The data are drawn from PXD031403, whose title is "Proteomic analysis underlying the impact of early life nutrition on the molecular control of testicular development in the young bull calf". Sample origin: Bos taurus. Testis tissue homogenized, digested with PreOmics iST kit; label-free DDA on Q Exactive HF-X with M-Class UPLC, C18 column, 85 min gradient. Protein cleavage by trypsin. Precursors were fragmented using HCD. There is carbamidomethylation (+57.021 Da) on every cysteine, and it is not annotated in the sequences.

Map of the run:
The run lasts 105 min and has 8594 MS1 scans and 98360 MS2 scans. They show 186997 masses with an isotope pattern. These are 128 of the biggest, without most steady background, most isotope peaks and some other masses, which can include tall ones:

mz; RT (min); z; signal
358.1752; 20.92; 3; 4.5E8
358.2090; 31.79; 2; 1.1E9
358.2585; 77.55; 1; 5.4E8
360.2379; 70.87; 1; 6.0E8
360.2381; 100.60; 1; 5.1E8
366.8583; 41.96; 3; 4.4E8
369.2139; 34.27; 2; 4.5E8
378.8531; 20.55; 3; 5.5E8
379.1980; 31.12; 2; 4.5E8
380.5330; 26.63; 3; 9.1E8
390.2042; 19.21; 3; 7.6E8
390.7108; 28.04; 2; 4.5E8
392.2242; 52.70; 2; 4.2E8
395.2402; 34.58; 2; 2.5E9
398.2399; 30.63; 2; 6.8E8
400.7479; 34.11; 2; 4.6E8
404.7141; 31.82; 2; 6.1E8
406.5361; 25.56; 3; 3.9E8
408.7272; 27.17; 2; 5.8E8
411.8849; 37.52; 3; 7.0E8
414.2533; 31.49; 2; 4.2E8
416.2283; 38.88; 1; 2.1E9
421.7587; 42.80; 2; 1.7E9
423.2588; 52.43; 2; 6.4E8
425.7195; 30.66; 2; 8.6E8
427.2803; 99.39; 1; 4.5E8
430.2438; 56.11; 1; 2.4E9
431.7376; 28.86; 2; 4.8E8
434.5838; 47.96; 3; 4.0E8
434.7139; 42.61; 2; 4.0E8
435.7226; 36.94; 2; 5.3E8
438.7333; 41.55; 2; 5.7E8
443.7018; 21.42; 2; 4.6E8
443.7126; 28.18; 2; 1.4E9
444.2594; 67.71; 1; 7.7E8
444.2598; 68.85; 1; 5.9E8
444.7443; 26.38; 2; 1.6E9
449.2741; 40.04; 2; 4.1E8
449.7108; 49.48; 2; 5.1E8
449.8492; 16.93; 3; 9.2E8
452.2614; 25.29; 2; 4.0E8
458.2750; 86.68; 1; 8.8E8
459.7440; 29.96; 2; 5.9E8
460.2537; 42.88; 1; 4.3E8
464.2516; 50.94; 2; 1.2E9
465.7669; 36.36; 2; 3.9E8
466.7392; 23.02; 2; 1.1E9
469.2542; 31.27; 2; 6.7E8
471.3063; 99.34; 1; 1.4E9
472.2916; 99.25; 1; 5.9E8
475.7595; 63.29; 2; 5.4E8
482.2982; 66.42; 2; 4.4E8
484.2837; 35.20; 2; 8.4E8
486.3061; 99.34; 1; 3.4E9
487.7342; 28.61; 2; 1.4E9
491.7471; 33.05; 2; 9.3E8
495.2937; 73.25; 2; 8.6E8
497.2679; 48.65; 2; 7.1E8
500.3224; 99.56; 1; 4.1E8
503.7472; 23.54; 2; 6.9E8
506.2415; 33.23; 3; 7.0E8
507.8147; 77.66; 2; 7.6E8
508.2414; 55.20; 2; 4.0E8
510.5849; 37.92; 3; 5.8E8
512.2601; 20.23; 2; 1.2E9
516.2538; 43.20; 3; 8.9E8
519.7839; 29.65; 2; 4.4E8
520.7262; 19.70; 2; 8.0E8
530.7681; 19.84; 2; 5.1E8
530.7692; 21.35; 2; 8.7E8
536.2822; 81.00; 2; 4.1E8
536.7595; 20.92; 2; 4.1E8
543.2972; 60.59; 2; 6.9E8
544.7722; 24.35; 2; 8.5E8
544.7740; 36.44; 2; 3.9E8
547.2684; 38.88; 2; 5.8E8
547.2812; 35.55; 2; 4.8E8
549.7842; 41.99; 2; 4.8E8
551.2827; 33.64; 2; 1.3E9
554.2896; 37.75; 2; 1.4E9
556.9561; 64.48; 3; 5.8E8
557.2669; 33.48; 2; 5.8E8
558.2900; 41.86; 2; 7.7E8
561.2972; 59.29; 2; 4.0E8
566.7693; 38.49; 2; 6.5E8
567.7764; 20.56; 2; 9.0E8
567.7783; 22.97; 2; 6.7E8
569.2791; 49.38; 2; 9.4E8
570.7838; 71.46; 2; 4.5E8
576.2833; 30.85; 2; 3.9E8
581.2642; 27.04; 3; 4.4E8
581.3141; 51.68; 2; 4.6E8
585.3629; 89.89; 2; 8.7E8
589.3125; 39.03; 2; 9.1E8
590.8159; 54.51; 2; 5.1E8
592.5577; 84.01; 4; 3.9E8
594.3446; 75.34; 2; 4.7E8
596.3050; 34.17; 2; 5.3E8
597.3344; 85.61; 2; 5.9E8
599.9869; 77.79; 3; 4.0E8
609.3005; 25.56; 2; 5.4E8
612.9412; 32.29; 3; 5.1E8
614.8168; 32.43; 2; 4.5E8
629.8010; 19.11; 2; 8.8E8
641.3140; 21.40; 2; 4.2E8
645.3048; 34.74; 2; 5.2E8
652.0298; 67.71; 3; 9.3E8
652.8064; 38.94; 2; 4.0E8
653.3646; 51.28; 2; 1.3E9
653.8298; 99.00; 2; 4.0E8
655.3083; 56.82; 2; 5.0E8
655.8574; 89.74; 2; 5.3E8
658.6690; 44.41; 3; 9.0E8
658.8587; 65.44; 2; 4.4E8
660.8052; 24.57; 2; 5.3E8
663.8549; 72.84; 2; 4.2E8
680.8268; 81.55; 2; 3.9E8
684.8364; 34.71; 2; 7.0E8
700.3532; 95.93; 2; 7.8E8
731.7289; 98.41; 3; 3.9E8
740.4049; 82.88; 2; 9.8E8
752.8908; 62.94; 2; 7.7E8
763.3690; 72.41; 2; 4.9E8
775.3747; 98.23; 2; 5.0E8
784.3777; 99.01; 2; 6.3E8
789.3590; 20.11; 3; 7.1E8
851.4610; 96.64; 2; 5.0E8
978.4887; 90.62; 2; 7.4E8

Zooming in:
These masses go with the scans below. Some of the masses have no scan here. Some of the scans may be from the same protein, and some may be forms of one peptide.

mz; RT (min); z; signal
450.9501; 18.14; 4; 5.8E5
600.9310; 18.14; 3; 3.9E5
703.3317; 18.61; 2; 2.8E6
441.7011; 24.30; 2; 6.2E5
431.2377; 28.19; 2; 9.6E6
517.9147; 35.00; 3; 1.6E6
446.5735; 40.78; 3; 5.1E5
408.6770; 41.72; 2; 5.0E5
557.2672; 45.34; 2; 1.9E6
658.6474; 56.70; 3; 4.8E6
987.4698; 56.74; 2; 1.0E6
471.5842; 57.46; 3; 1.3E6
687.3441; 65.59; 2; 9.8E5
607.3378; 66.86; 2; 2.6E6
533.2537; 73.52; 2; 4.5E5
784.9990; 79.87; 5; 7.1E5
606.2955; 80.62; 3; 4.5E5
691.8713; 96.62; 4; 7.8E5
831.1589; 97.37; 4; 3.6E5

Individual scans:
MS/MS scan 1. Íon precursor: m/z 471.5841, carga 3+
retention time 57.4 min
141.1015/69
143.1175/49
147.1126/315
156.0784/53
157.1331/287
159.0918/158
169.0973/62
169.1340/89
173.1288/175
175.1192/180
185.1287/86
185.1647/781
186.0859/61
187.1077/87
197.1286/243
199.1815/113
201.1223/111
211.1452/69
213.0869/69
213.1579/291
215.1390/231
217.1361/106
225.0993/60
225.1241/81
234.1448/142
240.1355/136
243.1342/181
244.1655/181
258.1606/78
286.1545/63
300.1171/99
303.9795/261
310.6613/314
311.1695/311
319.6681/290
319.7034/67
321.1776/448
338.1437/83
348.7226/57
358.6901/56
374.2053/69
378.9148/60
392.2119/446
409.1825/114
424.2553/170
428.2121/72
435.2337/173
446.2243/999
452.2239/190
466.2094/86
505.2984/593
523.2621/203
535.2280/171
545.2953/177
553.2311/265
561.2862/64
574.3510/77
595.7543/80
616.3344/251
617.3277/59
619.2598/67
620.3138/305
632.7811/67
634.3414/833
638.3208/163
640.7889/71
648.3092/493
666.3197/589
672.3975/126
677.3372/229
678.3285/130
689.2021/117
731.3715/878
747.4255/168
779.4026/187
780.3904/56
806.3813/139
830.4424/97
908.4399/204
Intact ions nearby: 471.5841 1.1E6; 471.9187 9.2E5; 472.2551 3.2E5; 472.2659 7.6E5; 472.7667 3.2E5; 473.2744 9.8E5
Assignments: 147.1126: y1 +K; 234.1448: y2 +S; 321.1776: y3 +S; 392.2119: y4 +A; 505.2984: y5 +L; 634.3414: y6 +E; 747.4255: y7 +L; 338.1437: b3 +AEH; 409.1825: b4 +A; 466.2094: b5 +G; 553.2311: b6 +S; 666.3197: b7 +L; 779.4026: b8 +L; 908.4399: b9 +E; 374.2053: y4-H2O; 616.3344: y6-H2O; 535.2280: b6-H2O; 648.3092: b7-H2O; 638.3208: a7
Leading candidate: AEHAGSLLELASSK
Confidence: confident
Other candidates: none found
Apparently also in the isolation window: ALPAAAIEGPAYNR [z=3] - 175.1192: y1; 185.1287: b2; 424.2553: b5; 452.2239: y3; 523.2621: y4; 620.3138: y5; 677.3372: y6; 806.3813: y7

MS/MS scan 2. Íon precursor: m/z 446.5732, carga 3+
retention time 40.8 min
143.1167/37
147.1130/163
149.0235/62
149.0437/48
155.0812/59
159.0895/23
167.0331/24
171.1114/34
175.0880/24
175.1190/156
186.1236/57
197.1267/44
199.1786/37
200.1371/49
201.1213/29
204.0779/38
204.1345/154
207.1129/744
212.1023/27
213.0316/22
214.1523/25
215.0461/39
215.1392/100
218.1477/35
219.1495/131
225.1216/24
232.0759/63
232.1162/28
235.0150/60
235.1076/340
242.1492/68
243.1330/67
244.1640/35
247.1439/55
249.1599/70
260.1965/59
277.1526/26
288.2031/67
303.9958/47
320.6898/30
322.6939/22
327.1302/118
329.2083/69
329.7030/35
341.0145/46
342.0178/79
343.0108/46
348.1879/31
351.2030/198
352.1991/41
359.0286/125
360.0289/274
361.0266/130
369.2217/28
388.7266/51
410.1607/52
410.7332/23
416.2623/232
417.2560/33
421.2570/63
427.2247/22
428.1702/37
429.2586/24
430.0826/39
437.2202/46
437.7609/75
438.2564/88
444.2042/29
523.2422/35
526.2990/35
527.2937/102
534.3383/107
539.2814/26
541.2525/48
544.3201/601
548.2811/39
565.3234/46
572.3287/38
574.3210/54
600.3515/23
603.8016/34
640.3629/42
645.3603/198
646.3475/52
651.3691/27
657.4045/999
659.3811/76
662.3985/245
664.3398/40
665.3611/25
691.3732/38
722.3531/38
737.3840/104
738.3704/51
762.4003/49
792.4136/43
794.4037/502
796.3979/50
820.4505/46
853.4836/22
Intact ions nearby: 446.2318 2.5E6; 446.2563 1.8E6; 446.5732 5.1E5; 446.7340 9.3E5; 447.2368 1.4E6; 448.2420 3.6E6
Assignments: 147.1130: y1 +K; 218.1477: y2 +A; 659.3811: y7; 427.2247: y9 2+ +GH; 243.1330: b2 +LE; 200.1371: y2-H2O; 201.1213: y2-NH3; 539.2814: y11-H2O 2+; 603.8016: y12-H2O 2+; 225.1216: b2-H2O; 215.1392: a2
Leading candidate: LELEGHSPSGLAK
Confidence: probable
Other candidates: none found

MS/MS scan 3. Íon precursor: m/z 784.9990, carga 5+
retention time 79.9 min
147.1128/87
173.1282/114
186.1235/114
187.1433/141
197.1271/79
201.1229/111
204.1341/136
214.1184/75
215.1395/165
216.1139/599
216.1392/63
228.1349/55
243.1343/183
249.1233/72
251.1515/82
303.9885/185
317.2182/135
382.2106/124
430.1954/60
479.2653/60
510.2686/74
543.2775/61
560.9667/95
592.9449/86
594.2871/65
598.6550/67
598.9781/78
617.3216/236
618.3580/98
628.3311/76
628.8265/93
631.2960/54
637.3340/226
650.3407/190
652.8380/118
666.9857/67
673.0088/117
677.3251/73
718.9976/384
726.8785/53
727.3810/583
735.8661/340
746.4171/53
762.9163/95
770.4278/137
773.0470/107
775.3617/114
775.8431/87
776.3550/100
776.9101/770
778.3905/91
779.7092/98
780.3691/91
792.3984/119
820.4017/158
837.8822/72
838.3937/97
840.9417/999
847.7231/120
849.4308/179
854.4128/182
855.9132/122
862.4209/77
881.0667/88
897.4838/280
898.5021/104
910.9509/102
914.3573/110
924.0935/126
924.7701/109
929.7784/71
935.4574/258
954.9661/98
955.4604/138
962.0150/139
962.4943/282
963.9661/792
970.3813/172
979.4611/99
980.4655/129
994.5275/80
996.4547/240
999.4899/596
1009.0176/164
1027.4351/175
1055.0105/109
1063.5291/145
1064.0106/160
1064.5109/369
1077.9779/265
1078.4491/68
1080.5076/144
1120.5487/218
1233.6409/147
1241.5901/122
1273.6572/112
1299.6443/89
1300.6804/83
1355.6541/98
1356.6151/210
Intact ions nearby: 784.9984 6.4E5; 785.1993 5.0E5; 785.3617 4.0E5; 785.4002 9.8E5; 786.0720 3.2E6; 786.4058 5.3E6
Assignments: no ion series assigned
Leading candidate: no peptide assigned

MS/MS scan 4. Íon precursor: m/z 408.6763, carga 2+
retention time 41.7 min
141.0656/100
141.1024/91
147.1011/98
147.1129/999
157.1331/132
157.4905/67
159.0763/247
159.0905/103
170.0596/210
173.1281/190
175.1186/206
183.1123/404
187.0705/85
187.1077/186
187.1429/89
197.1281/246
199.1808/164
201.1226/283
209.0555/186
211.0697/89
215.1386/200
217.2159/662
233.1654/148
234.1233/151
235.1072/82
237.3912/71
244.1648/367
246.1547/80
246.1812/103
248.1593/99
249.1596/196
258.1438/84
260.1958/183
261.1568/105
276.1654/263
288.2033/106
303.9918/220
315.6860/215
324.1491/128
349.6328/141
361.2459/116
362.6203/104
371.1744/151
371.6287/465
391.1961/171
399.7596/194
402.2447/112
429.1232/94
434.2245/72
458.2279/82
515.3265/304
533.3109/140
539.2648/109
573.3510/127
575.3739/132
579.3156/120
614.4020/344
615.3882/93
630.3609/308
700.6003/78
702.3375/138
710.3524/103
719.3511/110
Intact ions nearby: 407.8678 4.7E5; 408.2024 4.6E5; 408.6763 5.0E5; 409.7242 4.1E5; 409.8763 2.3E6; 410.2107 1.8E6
Assignments: no ion series assigned
Leading candidate: no confident match

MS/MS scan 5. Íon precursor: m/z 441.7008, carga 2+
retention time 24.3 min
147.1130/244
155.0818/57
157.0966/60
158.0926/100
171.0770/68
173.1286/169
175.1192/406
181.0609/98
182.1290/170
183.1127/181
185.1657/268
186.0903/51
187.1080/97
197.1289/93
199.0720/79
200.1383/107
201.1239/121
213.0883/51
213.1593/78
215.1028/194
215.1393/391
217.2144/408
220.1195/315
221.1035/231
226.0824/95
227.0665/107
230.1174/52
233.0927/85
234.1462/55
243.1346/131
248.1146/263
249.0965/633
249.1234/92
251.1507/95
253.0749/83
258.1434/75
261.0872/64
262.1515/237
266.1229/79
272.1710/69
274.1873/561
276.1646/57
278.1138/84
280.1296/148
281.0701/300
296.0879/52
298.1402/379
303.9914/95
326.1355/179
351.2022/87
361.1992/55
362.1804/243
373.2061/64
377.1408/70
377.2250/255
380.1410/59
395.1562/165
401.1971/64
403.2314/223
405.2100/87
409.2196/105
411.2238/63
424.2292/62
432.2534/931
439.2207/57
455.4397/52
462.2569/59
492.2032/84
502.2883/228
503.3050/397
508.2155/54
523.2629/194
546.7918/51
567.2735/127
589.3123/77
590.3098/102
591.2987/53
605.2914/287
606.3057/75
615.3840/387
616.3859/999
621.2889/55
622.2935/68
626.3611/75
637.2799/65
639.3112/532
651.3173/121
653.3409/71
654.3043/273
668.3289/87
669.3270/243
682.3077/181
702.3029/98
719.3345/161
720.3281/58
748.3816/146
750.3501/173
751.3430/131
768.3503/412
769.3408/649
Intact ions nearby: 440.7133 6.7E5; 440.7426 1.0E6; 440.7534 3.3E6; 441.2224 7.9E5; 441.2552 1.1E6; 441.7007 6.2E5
Assignments: 175.1192: y1 +R; 262.1515: y2 +S; 492.2032: y4 +DD; 605.2914: y5 +L; 719.3345: y6 +N; 278.1138: b2 +YN; 158.0926: y1-NH3; 702.3029: y6-NH3; 261.0872: b2-NH3
Leading candidate: YNLDDSR
Confidence: probable
Other candidates: none found

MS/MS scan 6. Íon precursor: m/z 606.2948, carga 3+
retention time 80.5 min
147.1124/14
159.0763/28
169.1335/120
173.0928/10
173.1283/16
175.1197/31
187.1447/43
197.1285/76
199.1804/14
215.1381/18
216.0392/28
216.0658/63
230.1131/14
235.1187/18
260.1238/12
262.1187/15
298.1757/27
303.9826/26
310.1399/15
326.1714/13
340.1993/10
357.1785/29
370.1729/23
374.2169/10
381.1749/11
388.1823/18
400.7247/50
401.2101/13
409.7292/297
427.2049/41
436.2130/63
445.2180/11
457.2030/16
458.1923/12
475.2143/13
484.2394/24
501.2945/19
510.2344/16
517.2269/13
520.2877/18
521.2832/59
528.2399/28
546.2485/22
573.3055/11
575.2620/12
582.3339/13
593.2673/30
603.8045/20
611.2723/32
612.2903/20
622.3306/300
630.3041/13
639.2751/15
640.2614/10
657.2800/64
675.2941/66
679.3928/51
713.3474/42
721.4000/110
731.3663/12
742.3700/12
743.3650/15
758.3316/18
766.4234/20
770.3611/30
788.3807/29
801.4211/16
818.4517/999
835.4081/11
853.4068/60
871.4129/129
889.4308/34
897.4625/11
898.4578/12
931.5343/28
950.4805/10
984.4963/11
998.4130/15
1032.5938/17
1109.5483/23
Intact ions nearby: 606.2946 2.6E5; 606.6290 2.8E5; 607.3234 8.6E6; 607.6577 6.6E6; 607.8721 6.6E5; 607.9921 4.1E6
Assignments: 175.1197: y1 +R; 582.3339: y4 +FFL; 679.3928: y5 +P; 340.1993: y5 2+; 766.4234: y6 +S; 897.4625: y7 +M; 1109.5483: y9 +PD; 603.8045: y10 2+ +P; 235.1187: b2 +PH; 611.2723: b6; 593.2673: b6-H2O; 517.2269: b10-H2O 2+; 898.4578: y7 M+1
Leading candidate: PHTTSSPPDMSPFFLR
Confidence: probable
Other candidates: none found

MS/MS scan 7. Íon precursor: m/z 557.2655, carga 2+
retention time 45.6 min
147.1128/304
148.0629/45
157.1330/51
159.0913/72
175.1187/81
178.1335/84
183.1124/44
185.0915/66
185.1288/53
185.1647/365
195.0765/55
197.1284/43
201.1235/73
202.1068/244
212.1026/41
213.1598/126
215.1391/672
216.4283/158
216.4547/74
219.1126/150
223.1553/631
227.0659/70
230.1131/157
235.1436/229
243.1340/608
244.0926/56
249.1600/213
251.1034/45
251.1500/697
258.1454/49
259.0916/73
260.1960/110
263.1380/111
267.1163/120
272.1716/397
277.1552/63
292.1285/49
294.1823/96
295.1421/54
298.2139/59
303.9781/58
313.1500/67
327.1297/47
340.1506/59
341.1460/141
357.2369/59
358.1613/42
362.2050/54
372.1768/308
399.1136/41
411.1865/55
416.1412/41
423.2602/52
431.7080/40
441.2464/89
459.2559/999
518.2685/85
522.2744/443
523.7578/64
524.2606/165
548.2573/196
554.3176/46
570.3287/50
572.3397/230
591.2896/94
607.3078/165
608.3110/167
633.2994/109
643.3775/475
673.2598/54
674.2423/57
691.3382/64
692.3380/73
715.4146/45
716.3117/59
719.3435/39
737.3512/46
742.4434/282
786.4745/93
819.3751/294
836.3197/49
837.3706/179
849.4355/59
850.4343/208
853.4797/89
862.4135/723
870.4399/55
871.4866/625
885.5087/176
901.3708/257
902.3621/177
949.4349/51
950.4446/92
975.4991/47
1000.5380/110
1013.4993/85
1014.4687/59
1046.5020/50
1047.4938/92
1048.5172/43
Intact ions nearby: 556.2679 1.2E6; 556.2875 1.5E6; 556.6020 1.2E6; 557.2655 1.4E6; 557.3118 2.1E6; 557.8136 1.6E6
Assignments: 147.1128: y1 +K; 260.1960: y2 +I; 423.2602: y3 +Y; 570.3287: y4 +F; 870.4399: y7 +GDQ; 244.0926: b2 +QD; 416.1412: b4 +GD; 277.1552: y4-NH3 2+; 227.0659: b2-NH3; 399.1136: b4-NH3; 673.2598: b6-H2O; 674.2423: b6-NH3; 836.3197: b7-H2O; 548.2573: prec-H2O 2+
Leading candidate: QDGDQFYIK
Confidence: probable
Other candidates: none found
Apparently also in the isolation window: LEEVALPSQK [z=2] - 243.1340: b2; 362.2050: y3; 372.1768: b3; 459.2559: y4; 572.3397: y5; 643.3775: y6; 742.4434: y7; 871.4866: y8; 1000.5380: y9

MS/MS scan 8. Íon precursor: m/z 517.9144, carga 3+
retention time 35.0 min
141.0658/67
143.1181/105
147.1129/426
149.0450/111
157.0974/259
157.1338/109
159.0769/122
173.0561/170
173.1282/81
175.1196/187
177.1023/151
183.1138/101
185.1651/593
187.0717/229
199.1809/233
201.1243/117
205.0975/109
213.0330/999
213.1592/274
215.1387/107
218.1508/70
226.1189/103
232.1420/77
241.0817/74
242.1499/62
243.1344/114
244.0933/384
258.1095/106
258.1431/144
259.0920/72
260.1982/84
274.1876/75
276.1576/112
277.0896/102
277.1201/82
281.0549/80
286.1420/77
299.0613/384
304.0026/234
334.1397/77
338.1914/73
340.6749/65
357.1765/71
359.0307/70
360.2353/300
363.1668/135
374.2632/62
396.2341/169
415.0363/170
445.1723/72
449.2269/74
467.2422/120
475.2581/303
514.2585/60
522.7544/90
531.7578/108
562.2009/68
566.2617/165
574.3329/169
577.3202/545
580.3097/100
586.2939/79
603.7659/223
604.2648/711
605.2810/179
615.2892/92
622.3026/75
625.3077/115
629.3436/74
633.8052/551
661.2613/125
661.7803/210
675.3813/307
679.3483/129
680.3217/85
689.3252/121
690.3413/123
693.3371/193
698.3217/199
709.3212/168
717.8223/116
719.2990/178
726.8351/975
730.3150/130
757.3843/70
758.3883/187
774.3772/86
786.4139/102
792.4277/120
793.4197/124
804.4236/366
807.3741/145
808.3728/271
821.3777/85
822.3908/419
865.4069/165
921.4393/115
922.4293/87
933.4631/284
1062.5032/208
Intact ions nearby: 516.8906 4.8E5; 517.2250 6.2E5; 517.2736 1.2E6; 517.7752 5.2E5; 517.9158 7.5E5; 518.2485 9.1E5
Assignments: 147.1129: y1 +K; 360.2353: y3 +GR; 475.2581: y4 +D; 574.3329: y5 +V; 675.3813: y6 +T; 338.1914: y6 2+; 804.4236: y7 +E; 933.4631: y8 +E; 467.2422: y8 2+; 1062.5032: y9 +E; 531.7578: y9 2+; 605.2810: y10 2+ +F; 633.8052: y11 2+ +G; 698.3217: y12 2+ +E; 726.8351: y13 2+ +G; 157.0974: b2 +VG; 286.1420: b3 +E; 786.4139: y7-H2O; 522.7544: y9-H2O 2+; 689.3252: y12-H2O 2+; 717.8223: y13-H2O 2+; 730.3150: b7-H2O; 258.1431: a3; 334.1397: int(EGF)
Leading candidate: VGEGFEEETVDGRK
Confidence: confident
Other candidates: none found
Apparently also in the isolation window: DGALLGTTCK [z=2] - 173.0561: b2; 244.0933: b3; 357.1765: b4; 566.2617: y5; 679.3483: y6; 792.4277: y7

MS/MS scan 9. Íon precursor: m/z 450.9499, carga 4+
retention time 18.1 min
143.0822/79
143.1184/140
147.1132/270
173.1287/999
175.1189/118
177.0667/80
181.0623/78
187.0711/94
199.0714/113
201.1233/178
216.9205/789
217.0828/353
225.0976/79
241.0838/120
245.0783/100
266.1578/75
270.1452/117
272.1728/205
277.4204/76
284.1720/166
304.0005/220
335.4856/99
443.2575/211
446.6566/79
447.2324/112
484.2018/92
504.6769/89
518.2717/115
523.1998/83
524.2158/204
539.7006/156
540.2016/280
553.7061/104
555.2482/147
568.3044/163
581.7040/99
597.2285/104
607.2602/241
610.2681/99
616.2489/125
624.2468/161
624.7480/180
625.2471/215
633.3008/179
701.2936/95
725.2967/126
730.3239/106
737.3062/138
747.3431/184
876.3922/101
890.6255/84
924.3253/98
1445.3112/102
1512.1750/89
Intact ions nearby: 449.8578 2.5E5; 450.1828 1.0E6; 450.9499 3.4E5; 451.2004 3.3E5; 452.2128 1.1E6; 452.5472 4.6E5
Assignments: 147.1132: y1 +K; 284.1720: y2 +H; 447.2324: y3 +Y; 518.2717: y4 +A; 633.3008: y5 +D; 747.3431: y6 +N; 876.3922: y7 +E; 335.4856: y8 3+ +Q; 610.2681: y10 2+ +TN; 201.1233: b2 +SL; 730.3239: y6-NH3; 173.1287: a2
Leading candidate: SLDEHTNQENDAYHK
Confidence: confident
Other candidates: none found

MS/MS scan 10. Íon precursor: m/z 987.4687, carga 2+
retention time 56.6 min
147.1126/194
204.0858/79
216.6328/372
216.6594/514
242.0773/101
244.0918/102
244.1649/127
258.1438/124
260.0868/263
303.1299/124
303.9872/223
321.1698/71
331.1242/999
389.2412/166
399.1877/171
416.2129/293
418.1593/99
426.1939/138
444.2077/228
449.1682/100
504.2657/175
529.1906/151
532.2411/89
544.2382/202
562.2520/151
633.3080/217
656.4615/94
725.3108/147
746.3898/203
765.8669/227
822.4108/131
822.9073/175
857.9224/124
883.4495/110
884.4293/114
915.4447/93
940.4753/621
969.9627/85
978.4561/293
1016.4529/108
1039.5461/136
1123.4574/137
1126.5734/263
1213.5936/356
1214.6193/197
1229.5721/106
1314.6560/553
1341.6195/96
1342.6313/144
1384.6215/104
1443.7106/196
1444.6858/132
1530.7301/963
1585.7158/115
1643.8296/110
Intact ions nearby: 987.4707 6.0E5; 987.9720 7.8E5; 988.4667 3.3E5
Assignments: 147.1126: y1 +K; 389.2412: y3 +LE; 504.2657: y4 +D; 633.3080: y5 +E; 746.3898: y6 +I; 883.4495: y7 +H; 940.4753: y8 +G; 1039.5461: y9 +V; 1126.5734: y10 +S; 1213.5936: y11 +S; 1314.6560: y12 +T; 1443.7106: y13 +E; 1530.7301: y14 +S; 765.8669: y14 2+; 1643.8296: y15 +I; 822.4108: y15 2+; 857.9224: y16 2+ +A; 915.4447: y17 2+ +D; 260.0868: b3 +GSD; 331.1242: b4 +A; 444.2077: b5 +I; 1341.6195: b14; 1585.7158: b16 +ED; 258.1438: y2-H2O; 242.0773: b3-H2O; 426.1939: b5-H2O; 1016.4529: b11-H2O; 303.1299: a4; 416.2129: a5; 978.4561: prec-H2O 2+; 822.9073: y15 2+ M+1; 1342.6313: b14 M+1
Leading candidate: GSDAISETSSVGHIEDLEK
Confidence: confident
Other candidates: none found

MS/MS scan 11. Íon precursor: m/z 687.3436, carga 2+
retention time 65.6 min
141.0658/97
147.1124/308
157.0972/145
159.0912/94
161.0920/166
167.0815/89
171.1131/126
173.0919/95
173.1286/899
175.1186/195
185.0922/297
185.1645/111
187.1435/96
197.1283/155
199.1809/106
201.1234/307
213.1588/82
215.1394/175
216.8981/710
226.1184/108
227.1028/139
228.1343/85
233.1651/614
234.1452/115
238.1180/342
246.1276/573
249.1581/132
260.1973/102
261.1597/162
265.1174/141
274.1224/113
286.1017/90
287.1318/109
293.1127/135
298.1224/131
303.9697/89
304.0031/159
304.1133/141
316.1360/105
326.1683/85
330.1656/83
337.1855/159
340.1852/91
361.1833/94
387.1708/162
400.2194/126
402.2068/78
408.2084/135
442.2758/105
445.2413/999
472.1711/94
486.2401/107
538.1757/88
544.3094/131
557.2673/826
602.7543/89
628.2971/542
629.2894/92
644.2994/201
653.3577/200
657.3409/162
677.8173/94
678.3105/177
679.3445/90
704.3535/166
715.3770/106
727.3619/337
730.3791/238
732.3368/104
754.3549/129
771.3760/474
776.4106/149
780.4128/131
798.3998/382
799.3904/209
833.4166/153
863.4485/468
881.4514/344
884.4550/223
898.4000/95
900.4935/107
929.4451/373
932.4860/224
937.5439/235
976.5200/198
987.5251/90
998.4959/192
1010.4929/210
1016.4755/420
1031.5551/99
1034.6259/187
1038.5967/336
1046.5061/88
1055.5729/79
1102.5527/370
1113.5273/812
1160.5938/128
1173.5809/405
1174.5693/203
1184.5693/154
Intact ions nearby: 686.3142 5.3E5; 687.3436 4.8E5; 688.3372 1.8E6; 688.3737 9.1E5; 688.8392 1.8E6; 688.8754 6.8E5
Assignments: 147.1124: y1 +K; 234.1452: y2 +S; 408.2084: y4 +SS; 628.2971: y6 +GY; 727.3619: y7 +V; 798.3998: y8 +A; 929.4451: y9 +M; 1016.4755: y10 +S; 1113.5273: y11 +P; 557.2673: y11 2+; 261.1597: b2 +FL; 445.2413: b4 +PS; 233.1651: a2; 228.1343: int(AVG); 387.1708: int(PSMA); 486.2401: int(PSMAV)
Leading candidate: FLPSMAVGYSSSK
Confidence: confident
Other candidates: none found

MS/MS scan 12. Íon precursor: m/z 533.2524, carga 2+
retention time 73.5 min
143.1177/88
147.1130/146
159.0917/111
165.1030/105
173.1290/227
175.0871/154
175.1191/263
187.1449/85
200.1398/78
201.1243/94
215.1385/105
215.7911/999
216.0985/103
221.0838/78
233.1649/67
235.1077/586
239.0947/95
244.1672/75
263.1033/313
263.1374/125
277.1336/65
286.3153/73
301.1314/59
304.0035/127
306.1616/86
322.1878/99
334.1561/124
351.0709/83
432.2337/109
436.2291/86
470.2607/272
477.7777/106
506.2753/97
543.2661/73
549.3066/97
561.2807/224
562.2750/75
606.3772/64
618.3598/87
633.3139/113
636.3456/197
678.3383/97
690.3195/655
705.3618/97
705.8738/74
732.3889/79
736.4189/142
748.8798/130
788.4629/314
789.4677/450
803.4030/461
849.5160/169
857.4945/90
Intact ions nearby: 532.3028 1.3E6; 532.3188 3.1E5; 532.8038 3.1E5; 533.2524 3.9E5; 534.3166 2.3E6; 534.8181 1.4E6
Assignments: 175.1191: y1 +R; 432.2337: y3 +AW; 561.2807: y4 +E; 690.3195: y5 +E; 803.4030: y6 +I; 263.1033: b2 +DF; 543.2661: y4-H2O; 235.1077: a2; 159.0917: Imm-W
Leading candidate: DFIEEAWR
Confidence: confident
Other candidates: none found

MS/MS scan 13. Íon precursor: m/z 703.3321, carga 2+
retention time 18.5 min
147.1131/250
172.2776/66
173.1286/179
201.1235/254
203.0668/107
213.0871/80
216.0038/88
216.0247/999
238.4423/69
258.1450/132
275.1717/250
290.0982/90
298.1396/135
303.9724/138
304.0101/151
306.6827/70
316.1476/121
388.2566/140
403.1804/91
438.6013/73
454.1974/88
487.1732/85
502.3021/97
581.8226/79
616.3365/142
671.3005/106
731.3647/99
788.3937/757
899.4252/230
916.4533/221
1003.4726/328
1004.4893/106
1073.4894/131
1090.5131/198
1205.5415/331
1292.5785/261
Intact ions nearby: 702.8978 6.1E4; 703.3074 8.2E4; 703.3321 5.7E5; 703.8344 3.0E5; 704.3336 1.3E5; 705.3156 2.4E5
Assignments: 147.1131: y1 +K; 275.1717: y2 +Q; 388.2566: y3 +L; 502.3021: y4 +N; 616.3365: y5 +N; 731.3647: y6 +D; 788.3937: y7 +G; 916.4533: y8 +Q; 1003.4726: y9 +S; 1090.5131: y10 +S; 1205.5415: y11 +D; 1292.5785: y12 +S; 201.1235: b2 +IS; 316.1476: b3 +D; 403.1804: b4 +S; 258.1450: y2-NH3; 899.4252: y8-NH3; 1073.4894: y10-NH3; 298.1396: b3-H2O; 173.1286: a2; 203.0668: int(SD); 290.0982: int(SDS)
Leading candidate: ISDSSQGDNNLQK
Confidence: confident
Other candidates: none found

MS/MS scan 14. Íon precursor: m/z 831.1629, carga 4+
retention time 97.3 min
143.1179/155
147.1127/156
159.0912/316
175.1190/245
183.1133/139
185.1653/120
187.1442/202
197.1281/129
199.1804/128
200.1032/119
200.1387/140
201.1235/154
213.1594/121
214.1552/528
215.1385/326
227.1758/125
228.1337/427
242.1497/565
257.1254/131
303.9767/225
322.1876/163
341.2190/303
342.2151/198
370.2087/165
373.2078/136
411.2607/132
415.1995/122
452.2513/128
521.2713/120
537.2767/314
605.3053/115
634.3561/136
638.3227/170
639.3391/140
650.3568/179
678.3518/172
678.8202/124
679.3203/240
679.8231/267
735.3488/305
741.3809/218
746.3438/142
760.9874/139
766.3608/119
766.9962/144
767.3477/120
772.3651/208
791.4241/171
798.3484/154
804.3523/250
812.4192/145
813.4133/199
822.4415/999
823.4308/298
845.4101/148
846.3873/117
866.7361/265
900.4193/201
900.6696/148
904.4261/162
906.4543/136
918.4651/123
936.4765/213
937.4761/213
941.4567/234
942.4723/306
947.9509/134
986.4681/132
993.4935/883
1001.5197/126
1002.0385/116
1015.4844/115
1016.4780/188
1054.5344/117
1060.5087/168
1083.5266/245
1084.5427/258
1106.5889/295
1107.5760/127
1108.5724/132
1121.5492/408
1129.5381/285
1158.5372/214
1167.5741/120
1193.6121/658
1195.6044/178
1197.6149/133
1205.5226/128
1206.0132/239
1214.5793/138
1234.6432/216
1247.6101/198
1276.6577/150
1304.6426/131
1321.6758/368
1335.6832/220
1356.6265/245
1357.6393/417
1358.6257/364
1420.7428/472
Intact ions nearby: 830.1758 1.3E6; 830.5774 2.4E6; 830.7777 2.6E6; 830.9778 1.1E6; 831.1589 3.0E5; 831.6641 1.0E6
Assignments: 175.1190: y1 +R; 741.3809: y6; 812.4192: y7 +A; 941.4567: y8 +E; 1054.5344: y9 +L; 1214.5793: y10 +C; 735.3488: y13 2+ +PSA; 947.9509: y18 2+; 772.3651: y22 3+; 866.7361: y24 3+ +PW; 904.4261: y25 3+ +L; 1060.5087: y30 3+; 200.1032: b3 +AAG; 257.1254: b4 +G; 370.2087: b5 +L; 791.4241: b16 2+; 918.4651: b19-NH3 2+; 342.2151: a5; 159.0912: Imm-W
Leading candidate: AAGGLQLLPWPHGEPGAAEPSACLEAATHAWR
Confidence: confident
Other candidates: none found

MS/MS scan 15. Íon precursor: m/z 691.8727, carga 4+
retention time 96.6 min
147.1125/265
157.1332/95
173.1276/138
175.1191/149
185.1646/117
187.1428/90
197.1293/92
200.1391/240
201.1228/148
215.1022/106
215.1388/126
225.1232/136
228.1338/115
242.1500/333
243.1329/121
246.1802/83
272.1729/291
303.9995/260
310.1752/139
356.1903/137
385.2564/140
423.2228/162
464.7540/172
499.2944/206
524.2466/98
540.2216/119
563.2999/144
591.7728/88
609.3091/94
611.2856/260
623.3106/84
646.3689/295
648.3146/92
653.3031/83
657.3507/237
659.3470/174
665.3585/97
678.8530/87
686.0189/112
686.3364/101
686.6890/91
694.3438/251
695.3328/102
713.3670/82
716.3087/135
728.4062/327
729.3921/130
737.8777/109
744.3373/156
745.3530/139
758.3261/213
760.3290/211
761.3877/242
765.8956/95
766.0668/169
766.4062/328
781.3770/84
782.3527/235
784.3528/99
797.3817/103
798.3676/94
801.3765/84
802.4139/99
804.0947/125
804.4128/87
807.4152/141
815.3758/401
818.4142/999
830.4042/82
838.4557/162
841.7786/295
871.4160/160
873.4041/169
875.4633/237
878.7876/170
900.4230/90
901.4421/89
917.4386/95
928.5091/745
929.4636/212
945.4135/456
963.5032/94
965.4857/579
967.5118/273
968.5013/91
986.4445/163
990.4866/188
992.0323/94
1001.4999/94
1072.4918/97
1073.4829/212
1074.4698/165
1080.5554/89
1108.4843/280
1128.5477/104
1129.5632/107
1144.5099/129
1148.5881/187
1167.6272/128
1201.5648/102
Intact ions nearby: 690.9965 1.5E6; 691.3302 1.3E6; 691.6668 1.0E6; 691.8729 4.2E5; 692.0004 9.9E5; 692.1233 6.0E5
Assignments: 147.1125: y1 +K; 563.2999: y5; 967.5118: y9; 1167.6272: y11 +SL; 1148.5881: y22 2+; 766.0668: y22 3+; 841.7786: y24 3+ +NI; 242.1500: b2 +IQ; 356.1903: b3 +N; 963.5032: b19 2+; 729.3921: y14-NH3 2+; 225.1232: b2-NH3; 766.4062: y22 3+ M+1
Leading candidate: IQNIGEQGHISLLGHSLGAYISTLDK
Confidence: probable
Other candidates: none found

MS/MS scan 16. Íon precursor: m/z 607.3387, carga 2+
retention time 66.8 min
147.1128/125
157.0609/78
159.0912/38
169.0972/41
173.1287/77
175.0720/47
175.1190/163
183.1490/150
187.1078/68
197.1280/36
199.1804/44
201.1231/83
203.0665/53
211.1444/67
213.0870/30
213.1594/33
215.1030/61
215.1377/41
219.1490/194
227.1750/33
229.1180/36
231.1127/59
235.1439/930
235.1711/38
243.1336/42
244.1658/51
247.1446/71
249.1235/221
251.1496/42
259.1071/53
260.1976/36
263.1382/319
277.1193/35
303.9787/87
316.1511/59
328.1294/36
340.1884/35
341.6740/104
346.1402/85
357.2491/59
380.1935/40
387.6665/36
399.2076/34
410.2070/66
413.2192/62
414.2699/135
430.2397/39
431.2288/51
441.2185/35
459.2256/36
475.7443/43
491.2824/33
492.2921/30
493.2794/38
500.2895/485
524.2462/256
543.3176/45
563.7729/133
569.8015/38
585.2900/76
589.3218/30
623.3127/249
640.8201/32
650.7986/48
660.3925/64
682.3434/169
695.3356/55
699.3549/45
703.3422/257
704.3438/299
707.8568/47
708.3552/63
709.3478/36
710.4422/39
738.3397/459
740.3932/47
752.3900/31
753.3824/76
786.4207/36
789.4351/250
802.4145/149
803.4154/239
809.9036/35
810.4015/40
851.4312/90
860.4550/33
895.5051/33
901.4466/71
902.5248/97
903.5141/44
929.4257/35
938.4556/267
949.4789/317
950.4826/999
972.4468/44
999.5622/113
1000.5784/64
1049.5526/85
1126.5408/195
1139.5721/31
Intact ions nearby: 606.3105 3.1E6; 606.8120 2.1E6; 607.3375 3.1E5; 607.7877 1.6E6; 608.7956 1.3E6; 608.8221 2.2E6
Assignments: 147.1128: y1 +K; 660.3925: y6; 789.4351: y7 +E; 902.5248: y8 +L; 500.2895: y9 2+ +P; 215.1030: b2 +VD; 491.2824: y9-H2O 2+; 950.4826: b9-H2O; 1049.5526: b10-H2O; 187.1078: a2; 340.1884: int(PLE)
Leading candidate: VDPLETELAVK
Confidence: confident
Other candidates: none found
Apparently also in the isolation window: EFSIDVGYER [z=2] - 175.1190: y1; 277.1193: b2; 524.2462: y4; 623.3127: y5; 738.3397: y6; 851.4312: y7; 938.4556: y8

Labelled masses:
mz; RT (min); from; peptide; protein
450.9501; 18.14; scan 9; SLDEHTNQENDAYHK; GTPBP10
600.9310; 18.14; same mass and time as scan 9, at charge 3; SLDEHTNQENDAYHK; GTPBP10
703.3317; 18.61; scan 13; ISDSSQGDNNLQK; UBE3A
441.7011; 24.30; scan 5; YNLDDSR; UBR4
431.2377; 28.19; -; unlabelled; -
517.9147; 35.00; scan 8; VGEGFEEETVDGRK; CRABP1
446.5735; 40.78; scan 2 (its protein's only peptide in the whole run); LELEGHSPSGLAK; Caspase-15 (Q3T2L0) (rests on one peptide)
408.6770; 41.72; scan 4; unlabelled; -
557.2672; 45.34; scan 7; QDGDQFYIK; CRABP1
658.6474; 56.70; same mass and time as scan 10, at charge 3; GSDAISETSSVGHIEDLEK; PDXDC1
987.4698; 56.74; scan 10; GSDAISETSSVGHIEDLEK; PDXDC1
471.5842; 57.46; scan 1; AEHAGSLLELASSK; UBR4
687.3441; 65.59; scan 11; FLPSMAVGYSSSK; SRM
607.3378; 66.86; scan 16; VDPLETELAVK; UBE3A
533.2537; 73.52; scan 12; DFIEEAWR; THA1
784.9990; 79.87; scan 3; unlabelled; -
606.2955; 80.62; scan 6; PHTTSSPPDMSPFFLR; UBR4
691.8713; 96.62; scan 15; IQNIGEQGHISLLGHSLGAYISTLDK; PDXDC1
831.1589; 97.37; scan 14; AAGGLQLLPWPHGEPGAAEPSACLEAATHAWR; Uncharacterized protein KIAA2013 homolog (Q2KHV9)

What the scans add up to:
- Scans 1, 5 and 6: 3 peptides of Ubiquitin protein ligase E3 component n-recognin 4 (UBR4, A0AAA9TU63). These scans cover residues 1132-1145, 3192-3207 and 4385-4391 of its 5248 residues.
- Scans 7 and 8: 2 peptides of Cellular retinoic acid-binding protein 1 (CRABP1, P62964). These scans cover residues 46-54 and 68-81 of its 137 residues.
- Scans 10 and 15: 2 peptides of Pyridoxal-dependent decarboxylase domain-containing protein 1 (PDXDC1, A7MBC2). These scans cover residues 83-108 and 714-732 of its 787 residues.
- Scans 13 and 16: 2 peptides of Ubiquitin-protein ligase E3A (UBE3A, A4IFN7). These scans cover residues 214-226 and 425-435 of its 875 residues.